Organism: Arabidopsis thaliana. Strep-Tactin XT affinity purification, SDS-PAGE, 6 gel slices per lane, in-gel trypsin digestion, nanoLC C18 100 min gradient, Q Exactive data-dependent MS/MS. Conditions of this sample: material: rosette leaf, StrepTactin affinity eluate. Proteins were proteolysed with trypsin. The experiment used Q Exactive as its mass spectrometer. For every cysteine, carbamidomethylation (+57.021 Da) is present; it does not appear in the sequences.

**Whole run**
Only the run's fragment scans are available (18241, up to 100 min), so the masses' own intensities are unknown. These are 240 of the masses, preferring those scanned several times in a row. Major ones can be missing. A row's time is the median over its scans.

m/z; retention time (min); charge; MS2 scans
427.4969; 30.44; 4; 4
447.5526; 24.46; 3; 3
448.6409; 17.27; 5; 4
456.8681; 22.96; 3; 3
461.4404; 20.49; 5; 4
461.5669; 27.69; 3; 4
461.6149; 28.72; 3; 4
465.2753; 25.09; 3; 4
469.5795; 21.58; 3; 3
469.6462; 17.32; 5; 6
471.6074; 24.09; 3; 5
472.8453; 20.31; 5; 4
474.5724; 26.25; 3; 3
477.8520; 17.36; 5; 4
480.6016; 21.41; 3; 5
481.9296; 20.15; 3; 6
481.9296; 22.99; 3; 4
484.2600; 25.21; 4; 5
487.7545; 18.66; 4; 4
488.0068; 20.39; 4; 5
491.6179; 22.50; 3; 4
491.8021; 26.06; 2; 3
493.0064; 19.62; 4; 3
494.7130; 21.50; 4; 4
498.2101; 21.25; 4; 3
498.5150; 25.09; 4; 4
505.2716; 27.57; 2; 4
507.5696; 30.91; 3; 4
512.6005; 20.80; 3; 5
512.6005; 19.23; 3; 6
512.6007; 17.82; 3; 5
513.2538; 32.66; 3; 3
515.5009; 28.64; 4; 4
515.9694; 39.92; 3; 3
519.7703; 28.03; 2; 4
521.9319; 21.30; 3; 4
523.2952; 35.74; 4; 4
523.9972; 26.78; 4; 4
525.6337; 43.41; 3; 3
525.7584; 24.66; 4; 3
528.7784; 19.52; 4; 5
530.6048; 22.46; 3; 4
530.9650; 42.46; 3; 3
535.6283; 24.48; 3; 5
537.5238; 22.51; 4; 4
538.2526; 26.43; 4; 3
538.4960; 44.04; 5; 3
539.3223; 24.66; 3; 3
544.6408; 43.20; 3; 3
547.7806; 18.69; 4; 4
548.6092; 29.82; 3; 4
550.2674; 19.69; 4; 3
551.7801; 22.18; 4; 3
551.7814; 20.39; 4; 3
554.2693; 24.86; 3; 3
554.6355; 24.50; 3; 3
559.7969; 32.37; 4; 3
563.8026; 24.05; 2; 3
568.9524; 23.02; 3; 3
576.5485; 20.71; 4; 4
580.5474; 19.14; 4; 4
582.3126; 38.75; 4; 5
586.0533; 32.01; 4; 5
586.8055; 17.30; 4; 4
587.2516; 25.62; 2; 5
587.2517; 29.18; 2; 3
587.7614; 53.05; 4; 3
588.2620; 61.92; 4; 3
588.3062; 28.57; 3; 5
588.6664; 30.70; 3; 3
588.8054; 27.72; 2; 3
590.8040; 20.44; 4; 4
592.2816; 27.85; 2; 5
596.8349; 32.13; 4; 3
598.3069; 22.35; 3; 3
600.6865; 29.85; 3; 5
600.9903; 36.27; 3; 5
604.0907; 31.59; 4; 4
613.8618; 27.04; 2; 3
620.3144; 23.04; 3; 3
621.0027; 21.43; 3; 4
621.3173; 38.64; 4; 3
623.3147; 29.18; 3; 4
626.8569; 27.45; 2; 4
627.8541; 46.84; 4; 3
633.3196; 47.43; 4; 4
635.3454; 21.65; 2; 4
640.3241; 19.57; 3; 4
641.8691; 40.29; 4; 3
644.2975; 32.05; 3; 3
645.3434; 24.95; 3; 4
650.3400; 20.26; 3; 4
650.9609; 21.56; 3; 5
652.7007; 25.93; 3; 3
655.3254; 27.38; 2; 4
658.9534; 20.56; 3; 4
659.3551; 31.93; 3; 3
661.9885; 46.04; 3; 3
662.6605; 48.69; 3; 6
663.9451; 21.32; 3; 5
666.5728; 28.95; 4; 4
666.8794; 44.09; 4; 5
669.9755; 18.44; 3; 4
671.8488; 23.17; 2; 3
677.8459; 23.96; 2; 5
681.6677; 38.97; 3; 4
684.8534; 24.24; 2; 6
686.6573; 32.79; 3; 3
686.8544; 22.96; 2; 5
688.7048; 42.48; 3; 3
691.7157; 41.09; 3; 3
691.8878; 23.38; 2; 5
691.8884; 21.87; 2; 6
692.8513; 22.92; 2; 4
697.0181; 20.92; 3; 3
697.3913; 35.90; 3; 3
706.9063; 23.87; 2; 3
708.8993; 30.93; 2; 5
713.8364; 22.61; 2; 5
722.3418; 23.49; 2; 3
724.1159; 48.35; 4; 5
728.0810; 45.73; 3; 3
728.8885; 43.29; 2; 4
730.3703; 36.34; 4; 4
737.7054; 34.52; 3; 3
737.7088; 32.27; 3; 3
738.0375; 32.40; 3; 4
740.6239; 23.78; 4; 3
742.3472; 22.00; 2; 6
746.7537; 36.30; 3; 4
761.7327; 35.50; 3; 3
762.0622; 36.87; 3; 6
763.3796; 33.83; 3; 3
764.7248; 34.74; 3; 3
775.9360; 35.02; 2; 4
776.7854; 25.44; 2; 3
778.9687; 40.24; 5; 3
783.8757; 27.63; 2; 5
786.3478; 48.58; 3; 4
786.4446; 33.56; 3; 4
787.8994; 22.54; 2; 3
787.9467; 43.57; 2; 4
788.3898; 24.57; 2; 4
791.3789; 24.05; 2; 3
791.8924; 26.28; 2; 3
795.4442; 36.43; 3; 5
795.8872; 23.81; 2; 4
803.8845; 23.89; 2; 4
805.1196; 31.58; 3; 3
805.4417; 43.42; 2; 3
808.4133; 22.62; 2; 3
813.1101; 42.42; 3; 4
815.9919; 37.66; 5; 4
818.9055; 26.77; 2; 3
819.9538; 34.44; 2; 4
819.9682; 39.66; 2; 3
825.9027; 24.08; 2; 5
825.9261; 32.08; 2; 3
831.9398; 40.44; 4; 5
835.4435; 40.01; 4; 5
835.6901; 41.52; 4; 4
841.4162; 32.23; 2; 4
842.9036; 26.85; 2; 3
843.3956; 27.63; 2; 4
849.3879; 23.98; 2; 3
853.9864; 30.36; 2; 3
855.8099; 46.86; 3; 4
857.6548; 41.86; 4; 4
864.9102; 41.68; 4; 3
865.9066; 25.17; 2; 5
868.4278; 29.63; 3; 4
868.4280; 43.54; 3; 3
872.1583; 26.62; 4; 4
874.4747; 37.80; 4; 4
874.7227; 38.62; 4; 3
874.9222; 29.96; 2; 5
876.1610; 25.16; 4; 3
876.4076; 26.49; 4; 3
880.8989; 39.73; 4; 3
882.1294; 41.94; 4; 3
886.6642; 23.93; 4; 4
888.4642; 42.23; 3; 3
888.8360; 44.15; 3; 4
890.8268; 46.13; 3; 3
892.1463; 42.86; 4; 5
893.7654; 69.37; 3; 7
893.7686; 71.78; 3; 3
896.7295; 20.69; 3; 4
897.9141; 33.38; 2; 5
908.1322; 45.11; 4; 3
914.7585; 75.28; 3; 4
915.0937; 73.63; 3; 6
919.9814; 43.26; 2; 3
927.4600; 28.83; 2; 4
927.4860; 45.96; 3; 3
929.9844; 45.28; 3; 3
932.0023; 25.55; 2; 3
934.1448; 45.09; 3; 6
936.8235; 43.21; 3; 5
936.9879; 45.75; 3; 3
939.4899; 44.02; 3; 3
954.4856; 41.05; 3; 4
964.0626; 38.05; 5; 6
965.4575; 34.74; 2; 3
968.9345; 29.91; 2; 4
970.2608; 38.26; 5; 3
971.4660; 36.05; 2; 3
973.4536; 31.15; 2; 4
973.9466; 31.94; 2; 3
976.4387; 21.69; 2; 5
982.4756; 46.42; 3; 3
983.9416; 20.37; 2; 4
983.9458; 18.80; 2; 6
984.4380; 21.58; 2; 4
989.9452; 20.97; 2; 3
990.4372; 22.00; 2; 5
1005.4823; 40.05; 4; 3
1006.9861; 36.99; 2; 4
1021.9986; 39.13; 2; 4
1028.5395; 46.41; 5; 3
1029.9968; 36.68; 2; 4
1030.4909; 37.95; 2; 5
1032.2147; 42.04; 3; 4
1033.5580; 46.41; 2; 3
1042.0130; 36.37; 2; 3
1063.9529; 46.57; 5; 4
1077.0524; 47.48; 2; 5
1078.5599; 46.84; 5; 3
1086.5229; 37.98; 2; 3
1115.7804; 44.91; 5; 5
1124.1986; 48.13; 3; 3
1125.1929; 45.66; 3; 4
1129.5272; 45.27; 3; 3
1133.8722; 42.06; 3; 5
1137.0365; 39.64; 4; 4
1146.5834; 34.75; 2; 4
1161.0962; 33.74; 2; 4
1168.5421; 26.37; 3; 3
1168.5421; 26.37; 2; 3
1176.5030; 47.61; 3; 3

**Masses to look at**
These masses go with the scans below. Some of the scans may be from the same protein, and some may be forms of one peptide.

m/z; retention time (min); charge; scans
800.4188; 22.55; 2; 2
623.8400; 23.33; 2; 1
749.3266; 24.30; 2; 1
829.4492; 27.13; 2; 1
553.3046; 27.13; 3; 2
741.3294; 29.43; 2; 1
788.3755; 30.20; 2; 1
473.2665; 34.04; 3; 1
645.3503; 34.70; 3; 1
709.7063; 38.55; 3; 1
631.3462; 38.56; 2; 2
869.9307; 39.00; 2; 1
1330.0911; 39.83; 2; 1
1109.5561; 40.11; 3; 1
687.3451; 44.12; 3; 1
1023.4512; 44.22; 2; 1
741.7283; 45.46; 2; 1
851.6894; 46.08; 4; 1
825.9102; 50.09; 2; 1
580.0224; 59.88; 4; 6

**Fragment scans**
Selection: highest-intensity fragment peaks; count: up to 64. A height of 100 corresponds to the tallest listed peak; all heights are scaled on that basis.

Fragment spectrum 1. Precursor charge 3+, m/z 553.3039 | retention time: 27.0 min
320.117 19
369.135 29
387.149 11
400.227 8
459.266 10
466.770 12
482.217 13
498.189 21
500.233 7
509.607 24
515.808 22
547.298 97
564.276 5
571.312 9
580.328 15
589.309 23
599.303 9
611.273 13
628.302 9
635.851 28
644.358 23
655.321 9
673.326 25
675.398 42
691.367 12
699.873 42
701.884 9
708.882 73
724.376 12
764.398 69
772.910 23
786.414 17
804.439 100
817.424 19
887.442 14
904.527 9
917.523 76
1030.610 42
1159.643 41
Candidate peptides:
1) LQEQELIEKPFQR | almost certain
From: ABC transporter F family member 5 (ABCF5, Q9LV93)
Interpreted peaks: y4 = 547.298, y5 = 675.398, y6 = 804.439, y7 = 917.523, y7++ = 459.266, y8 = 1030.610, y8++ = 515.808, y9 = 1159.643, y9++ = 580.328, y10++ = 644.358, y11++ = 708.882, y12++ = 772.910, b5 = 628.302, y10-NH3++ = 635.851, y11-H2O++ = 699.873, y12-NH3++ = 764.398, b5-NH3 = 611.273

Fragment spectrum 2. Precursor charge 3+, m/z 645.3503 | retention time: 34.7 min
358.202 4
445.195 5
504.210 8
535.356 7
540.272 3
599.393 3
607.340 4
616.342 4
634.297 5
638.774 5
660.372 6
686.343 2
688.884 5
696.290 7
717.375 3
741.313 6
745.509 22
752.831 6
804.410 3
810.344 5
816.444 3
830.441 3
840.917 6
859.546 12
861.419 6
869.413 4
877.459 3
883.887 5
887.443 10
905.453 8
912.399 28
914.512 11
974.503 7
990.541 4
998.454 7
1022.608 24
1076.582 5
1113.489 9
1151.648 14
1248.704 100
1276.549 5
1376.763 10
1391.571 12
Candidate peptides:
1) SLEDLGAPEYNPIFLKK | almost certain
From: MA3 DOMAIN-CONTAINING TRANSLATION REGULATORY FACTOR 3 (MRF3, Q8W4Q4)
Interpreted peaks: y4 = 535.356, y6 = 745.509, y7 = 859.546, y8 = 1022.608, y9 = 1151.648, y10 = 1248.704, y11++ = 660.372, y12 = 1376.763, y12++ = 688.884, b4 = 445.195, b7 = 686.343, y10-NH3++ = 616.342, b5-H2O = 540.272, internal PEYN = 504.210, internal PIFLK = 599.393
Another precursor seems to contribute: IGFDLDYDEKDSSYNR [z=3] - y7 = 869.413, y8 = 998.454, y9 = 1113.489, y10 = 1276.549, y11 = 1391.571

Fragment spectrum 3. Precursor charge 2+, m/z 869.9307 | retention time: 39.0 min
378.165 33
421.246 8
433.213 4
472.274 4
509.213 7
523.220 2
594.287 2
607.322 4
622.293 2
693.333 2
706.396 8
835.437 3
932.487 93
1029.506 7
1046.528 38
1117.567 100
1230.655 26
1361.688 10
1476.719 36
Candidate peptides:
1) YVDMIANPEVADVFR | almost certain
From: Lysine--tRNA ligase, chloroplastic/mitochondrial (OVA5, Q9LJE2)
Interpreted peaks: y5 = 607.322, y6 = 706.396, y7 = 835.437, y8 = 932.487, y9 = 1046.528, y10 = 1117.567, y11 = 1230.655, y12 = 1361.688, y13 = 1476.719, b3 = 378.165, b4 = 509.213, b5 = 622.293, b6 = 693.333, y9-NH3 = 1029.506

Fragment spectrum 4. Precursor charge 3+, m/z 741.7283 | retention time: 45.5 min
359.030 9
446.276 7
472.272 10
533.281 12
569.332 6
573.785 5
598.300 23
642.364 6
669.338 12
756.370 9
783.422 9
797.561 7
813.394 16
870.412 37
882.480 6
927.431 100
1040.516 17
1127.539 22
Candidate peptides:
1) AILDGVDVLSLSLGGGSAPYYR | highly likely
From: Subtilisin-like protease SBT1.8 (SBT1.8, Q9ZUF6)
Interpreted peaks: y4 = 598.300, y5 = 669.338, y6 = 756.370, y7 = 813.394, y8 = 870.412, y9 = 927.431, y10 = 1040.516, y11 = 1127.539, b6 = 569.332, b8 = 783.422

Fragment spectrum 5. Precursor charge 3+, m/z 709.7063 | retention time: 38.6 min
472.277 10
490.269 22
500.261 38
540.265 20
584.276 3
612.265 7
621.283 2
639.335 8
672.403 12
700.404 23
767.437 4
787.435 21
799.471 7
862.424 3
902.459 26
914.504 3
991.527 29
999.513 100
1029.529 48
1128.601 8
Candidate peptides:
1) DFKVPLVDDVPDN(+0.98)GNLIGAK | highly likely
From: Alpha-amylase 3, chloroplastic (AMY3, Q94A41)
Interpreted peaks: y7 = 672.403, y8 = 787.435, y9 = 902.459, y10 = 999.513, y10++ = 500.261, b4 = 490.269, b6 = 700.404, b7 = 799.471, b8 = 914.504, b9 = 1029.529, b10 = 1128.601, internal PLVDD = 540.265, internal PDN(+0.98)GNL = 612.265, internal PLVDDV = 639.335

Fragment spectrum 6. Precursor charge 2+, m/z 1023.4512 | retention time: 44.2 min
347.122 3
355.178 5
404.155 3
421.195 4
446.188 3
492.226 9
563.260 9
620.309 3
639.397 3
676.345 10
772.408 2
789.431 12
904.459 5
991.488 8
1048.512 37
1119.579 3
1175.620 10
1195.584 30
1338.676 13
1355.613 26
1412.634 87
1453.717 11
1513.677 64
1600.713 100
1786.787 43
Candidate peptides:
1) VCWSTGCFGSDILAAMDR | almost certain
From: Subtilisin-like protease SBT1.8 (SBT1.8, Q9ZUF6)
Interpreted peaks: y4 = 492.226, y5 = 563.260, y6 = 676.345, y7 = 789.431, y8 = 904.459, y9 = 991.488, y10 = 1048.512, y11 = 1195.584, y12 = 1355.613, y13 = 1412.634, y14 = 1513.677, y15 = 1600.713, y16 = 1786.787, b3 = 446.188, y3-NH3 = 404.155, y7-NH3 = 772.408

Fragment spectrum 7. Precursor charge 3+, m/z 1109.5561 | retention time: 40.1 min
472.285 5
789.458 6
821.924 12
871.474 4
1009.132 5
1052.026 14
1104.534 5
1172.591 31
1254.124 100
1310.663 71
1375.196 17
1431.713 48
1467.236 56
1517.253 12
Candidate peptides:
1) YMVANQLYELCEAVGPEPTRTDLVPAYAR | highly likely
From: Serine/threonine-protein phosphatase 2A 65 kDa regulatory subunit A gamma isoform (PP2AA3, Q38951)
Interpreted peaks: y7 = 789.458, y16++ = 871.474, y21++ = 1172.591, y22++ = 1254.124, y23++ = 1310.663, y25++ = 1431.713, y26++ = 1467.236

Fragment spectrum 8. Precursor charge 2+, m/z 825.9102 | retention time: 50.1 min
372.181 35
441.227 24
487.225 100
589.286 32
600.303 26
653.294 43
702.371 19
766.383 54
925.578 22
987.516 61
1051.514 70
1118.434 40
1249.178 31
Candidate peptides:
1) (-17.03)-QFIDIGDILGASGSM(+15.99)K | highly likely
From: Lysine--tRNA ligase, chloroplastic/mitochondrial (OVA5, Q9LJE2)
Interpreted peaks: y7 = 653.294, y8 = 766.383, y11 = 1051.514, b4 = 487.225, b5 = 600.303, y11-CH4SO = 987.516

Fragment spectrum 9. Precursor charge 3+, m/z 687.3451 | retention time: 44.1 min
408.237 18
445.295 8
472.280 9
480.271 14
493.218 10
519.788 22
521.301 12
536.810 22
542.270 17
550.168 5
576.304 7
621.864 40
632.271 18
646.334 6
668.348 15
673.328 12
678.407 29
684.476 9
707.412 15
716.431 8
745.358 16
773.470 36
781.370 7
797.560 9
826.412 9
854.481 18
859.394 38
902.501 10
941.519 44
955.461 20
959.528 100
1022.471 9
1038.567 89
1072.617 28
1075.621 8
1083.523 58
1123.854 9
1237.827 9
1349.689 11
Candidate peptides:
1) FSDPGQLNYPSFSVLFGGK | highly likely
From: Subtilisin-like protease SBT1.8 (SBT1.8, Q9ZUF6)
Interpreted peaks: y7 = 707.412, y8 = 854.481, y9 = 941.519, y10 = 1038.567, y10++ = 519.788, b6 = 632.271, b7 = 745.358, b8 = 859.394, b9 = 1022.471

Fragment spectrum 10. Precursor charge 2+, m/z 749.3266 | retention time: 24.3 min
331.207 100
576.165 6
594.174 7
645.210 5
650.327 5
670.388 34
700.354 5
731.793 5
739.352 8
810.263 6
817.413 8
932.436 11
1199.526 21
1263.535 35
Candidate peptides:
1) SFDDTDM(+15.99)PEIPSK | highly likely
From: Subtilisin-like protease SBT1.8 (SBT1.8, Q9ZUF6)
Interpreted peaks: y6 = 670.388, y7 = 817.413, y8 = 932.436, y11 = 1263.535, b7-H2O = 810.263

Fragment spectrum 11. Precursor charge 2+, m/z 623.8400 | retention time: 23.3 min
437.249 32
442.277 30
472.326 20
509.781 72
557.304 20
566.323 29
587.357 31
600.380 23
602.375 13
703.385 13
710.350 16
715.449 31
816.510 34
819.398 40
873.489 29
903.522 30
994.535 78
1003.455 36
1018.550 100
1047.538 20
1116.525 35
Candidate peptides:
1) DIDSTKDLIAR | almost certain
From: ABC transporter F family member 5 (ABCF5, Q9LV93)
Interpreted peaks: y4 = 472.326, y5 = 587.357, y6 = 715.449, y8 = 903.522, y9 = 1018.550, y9++ = 509.781, y10++ = 566.323

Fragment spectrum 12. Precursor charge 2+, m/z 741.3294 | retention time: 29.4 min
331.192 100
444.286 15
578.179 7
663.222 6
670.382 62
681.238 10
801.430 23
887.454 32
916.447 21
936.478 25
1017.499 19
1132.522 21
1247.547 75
Relative to scan 10, the neutral mass is about 15.99 Da lighter. Shared peaks include scan 10's y6. Moved by the same mass: scan 10's y7 to 801.430, y8 to 916.447, y11 to 1247.547.
Candidate peptides:
1) SFDDTDMPEIPSK | almost certain
From: Subtilisin-like protease SBT1.8 (SBT1.8, Q9ZUF6)
Interpreted peaks: y3 = 331.192, y4 = 444.286, y6 = 670.382, y7 = 801.430, y8 = 916.447, y9 = 1017.499, y10 = 1132.522, y11 = 1247.547, b6 = 681.238, b6-H2O = 663.222

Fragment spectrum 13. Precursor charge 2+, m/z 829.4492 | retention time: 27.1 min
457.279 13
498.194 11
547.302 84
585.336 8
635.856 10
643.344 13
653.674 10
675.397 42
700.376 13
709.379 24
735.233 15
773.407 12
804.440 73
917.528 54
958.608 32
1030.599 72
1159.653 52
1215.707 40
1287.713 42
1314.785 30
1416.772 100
Same neutral mass as scan 1, at another charge and at about the same time. Recurring here: that scan's y4, y5, y6, y7 and y9.
Candidate peptides:
1) LQEQELIEKPFQR | almost certain
From: ABC transporter F family member 5 (ABCF5, Q9LV93)
Interpreted peaks: y4 = 547.302, y5 = 675.397, y6 = 804.440, y7 = 917.528, y9 = 1159.653, y10 = 1287.713

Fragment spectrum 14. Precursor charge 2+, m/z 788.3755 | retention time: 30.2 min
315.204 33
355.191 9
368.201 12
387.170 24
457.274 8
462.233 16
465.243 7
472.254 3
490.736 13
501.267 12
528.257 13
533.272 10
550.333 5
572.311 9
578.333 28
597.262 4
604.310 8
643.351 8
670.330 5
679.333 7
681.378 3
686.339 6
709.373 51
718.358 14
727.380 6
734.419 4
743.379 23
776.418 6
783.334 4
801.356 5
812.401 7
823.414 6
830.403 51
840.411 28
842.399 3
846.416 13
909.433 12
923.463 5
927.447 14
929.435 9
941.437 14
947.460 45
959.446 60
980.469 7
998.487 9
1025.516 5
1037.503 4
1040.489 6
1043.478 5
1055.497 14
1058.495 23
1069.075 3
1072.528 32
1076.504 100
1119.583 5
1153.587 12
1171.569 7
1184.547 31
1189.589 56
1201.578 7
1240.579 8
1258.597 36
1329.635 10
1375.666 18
Candidate peptides:
1) AEWIETQNAAWEK | almost certain
From: ABC transporter F family member 5 (ABCF5, Q9LV93)
Interpreted peaks: y3 = 462.233, y4 = 533.272, y5 = 604.310, y6 = 718.358, y7 = 846.416, y8 = 947.460, y9 = 1076.504, y10 = 1189.589, y11 = 1375.666, b3 = 387.170, b9 = 1043.478, y9-H2O = 1058.495, y10-H2O = 1171.569, y11-H2O++ = 679.333

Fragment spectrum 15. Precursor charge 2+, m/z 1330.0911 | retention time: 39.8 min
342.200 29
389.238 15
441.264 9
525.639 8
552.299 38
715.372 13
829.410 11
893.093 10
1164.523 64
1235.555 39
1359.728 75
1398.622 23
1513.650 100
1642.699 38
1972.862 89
Candidate peptides:
1) VIEVEDGCLEDYAGDYNYYLEK via the M+2 peak | almost certain
From: ABC transporter F family member 5 (ABCF5, Q9LV93)
Interpreted peaks: y3 = 389.238, y4 = 552.299, y5 = 715.372, y6 = 829.410, y9 = 1164.523, y10 = 1235.555, y11 = 1398.622, y12 = 1513.650, y13 = 1642.699, y16 = 1972.862, b3 = 342.200, b4 = 441.264

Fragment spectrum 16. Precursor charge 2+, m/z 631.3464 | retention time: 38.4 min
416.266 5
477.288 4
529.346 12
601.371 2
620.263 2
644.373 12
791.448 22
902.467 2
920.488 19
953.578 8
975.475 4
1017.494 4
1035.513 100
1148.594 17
Candidate peptides:
1) LLDEFDLLQR | almost certain
From: ABC transporter F family member 5 (ABCF5, Q9LV93) (or a close relative)
Interpreted peaks: y3 = 416.266, y4 = 529.346, y5 = 644.373, y6 = 791.448, y7 = 920.488, y8 = 1035.513, y9 = 1148.594, y7-H2O = 902.467, y8-H2O = 1017.494

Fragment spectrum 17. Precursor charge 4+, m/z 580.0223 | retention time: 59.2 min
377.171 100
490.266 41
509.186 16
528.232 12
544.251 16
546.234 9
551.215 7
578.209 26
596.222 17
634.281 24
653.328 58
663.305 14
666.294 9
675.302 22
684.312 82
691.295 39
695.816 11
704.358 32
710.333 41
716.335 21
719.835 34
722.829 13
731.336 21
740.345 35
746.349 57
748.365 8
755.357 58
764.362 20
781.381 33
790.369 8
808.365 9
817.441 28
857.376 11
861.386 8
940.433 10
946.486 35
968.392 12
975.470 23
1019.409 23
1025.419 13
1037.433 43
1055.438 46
Candidate peptides: no reliable match

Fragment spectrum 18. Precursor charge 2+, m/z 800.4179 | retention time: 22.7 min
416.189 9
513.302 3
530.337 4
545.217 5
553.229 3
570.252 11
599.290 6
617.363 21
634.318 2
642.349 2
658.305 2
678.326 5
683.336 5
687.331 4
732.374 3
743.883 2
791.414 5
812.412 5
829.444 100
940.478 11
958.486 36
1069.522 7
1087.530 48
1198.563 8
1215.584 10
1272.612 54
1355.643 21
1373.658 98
Candidate peptides:
1) IITGQEEPDSGNVIK | almost certain
From: ABC transporter F family member 5 (ABCF5, Q9LV93)
Interpreted peaks: y5 = 530.337, y6 = 617.363, y8 = 829.444, y9 = 958.486, y10 = 1087.530, y11 = 1215.584, y12 = 1272.612, y13 = 1373.658, y13++ = 687.331, y14++ = 743.883, b5 = 513.302, b6 = 642.349, y8-NH3 = 812.412, y9-H2O = 940.478, y10-H2O = 1069.522, y11-NH3 = 1198.563, y11-H2O++ = 599.290, y13-H2O = 1355.643, y13-H2O++ = 678.326, precursor-H2O++ = 791.414, internal PDSGNV = 570.252

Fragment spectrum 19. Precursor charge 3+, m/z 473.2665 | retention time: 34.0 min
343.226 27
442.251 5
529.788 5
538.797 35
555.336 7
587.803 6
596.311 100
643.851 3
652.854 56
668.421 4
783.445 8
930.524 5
Candidate peptides:
1) LLDEFDLLQRR | highly likely
From: ABC transporter F family member 5 (ABCF5, Q9LV93) (or a close relative)
Interpreted peaks: y5++ = 343.226, y8++ = 538.797, y9++ = 596.311, y10++ = 652.854, y3-NH3 = 442.251, y4-NH3 = 555.336, y5-NH3 = 668.421, y6-NH3 = 783.445, y7-NH3 = 930.524, y8-H2O++ = 529.788, y9-NH3++ = 587.803, y10-H2O++ = 643.851

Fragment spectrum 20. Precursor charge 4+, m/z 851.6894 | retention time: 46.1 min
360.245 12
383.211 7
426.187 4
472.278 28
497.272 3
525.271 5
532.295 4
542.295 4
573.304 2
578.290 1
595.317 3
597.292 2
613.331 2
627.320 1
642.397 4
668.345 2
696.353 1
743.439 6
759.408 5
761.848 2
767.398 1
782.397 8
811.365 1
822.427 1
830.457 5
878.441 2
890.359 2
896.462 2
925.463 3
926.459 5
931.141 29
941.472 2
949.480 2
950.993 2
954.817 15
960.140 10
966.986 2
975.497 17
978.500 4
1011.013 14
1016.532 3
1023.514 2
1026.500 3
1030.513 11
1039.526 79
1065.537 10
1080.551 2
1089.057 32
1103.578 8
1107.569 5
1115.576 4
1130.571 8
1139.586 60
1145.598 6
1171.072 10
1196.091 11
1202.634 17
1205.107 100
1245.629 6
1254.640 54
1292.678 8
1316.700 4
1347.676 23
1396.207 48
Candidate peptides:
1) ASVANVAPWVMTVGAGTLDRDFPAFANLGN(+0.98)GKR | more likely than not
2) ASVANVAPWVMTVGAGTLDRDFPAFAN(+0.98)LGNGKR | less likely
From: Subtilisin-like protease SBT1.8 (SBT1.8, Q9ZUF6)
Interpreted peaks for the first candidate: y7 = 759.408, y8 = 830.457, y11 = 1145.598, y11++ = 573.304, y12 = 1292.678, y14++ = 782.397, y18++ = 975.497, y19++ = 1011.013, y20++ = 1039.526, y21++ = 1089.057, y22++ = 1139.586, y23++ = 1205.107, y24++ = 1254.640, y25++ = 1347.676, y26++ = 1396.207, y26+++ = 931.141, y27+++ = 954.817, b6 = 542.295, b7 = 613.331, b9 = 896.462, y18-NH3++ = 966.986, y20-H2O++ = 1030.513, y21-NH3++ = 1080.551, y22-H2O++ = 1130.571, y23-H2O++ = 1196.091, y24-H2O++ = 1245.629, b6-NH3 = 525.271, b7-H2O = 595.317, b10-NH3 = 978.500, internal PWV = 383.211

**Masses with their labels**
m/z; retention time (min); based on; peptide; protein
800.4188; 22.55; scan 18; IITGQEEPDSGNVIK; ABCF5
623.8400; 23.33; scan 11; DIDSTKDLIAR; ABCF5
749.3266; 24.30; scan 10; SFDDTDM(+15.99)PEIPSK; SBT1.8
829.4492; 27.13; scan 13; LQEQELIEKPFQR; ABCF5
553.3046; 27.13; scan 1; LQEQELIEKPFQR; ABCF5
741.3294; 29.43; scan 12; SFDDTDMPEIPSK; SBT1.8
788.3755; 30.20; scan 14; AEWIETQNAAWEK; ABCF5
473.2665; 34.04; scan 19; LLDEFDLLQRR; ABCF5 (or a close relative)
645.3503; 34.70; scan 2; SLEDLGAPEYNPIFLKK; MRF3
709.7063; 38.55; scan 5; DFKVPLVDDVPDN(+0.98)GNLIGAK; AMY3
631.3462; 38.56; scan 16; LLDEFDLLQR; ABCF5 (or a close relative)
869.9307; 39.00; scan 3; YVDMIANPEVADVFR; OVA5
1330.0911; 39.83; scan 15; VIEVEDGCLEDYAGDYNYYLEK via the M+2 peak; ABCF5
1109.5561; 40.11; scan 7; YMVANQLYELCEAVGPEPTRTDLVPAYAR; PP2AA3
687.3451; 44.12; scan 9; FSDPGQLNYPSFSVLFGGK; SBT1.8
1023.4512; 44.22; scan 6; VCWSTGCFGSDILAAMDR; SBT1.8
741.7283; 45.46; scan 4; AILDGVDVLSLSLGGGSAPYYR; SBT1.8
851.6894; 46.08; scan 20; ASVANVAPWVMTVGAGTLDRDFPAFANLGN(+0.98)GKR (site uncertain); SBT1.8
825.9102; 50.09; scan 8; (-17.03)-QFIDIGDILGASGSM(+15.99)K; OVA5
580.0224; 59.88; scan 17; no label; -

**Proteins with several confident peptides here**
- Scans 1, 11, 13, 14, 15, 16, 18 and 19: 7 peptides of ABC transporter F family member 5 (ABCF5, Q9LV93). These scans cover residues 142-156, 216-226, 349-361, 365-375, 395-407 and 610-631 of its 692 residues. 2 of the peptides could also come from a close relative.
- Scans 3 and 8: 2 peptides of Lysine--tRNA ligase, chloroplastic/mitochondrial (OVA5, Q9LJE2). These scans cover residues 182-197 and 239-253 of its 602 residues.
- Scans 4, 6, 9, 10, 12 and 20: 5 peptides of Subtilisin-like protease SBT1.8 (SBT1.8, Q9ZUF6). These scans cover residues 143-155, 248-287, 316-348 and 646-664 of its 754 residues.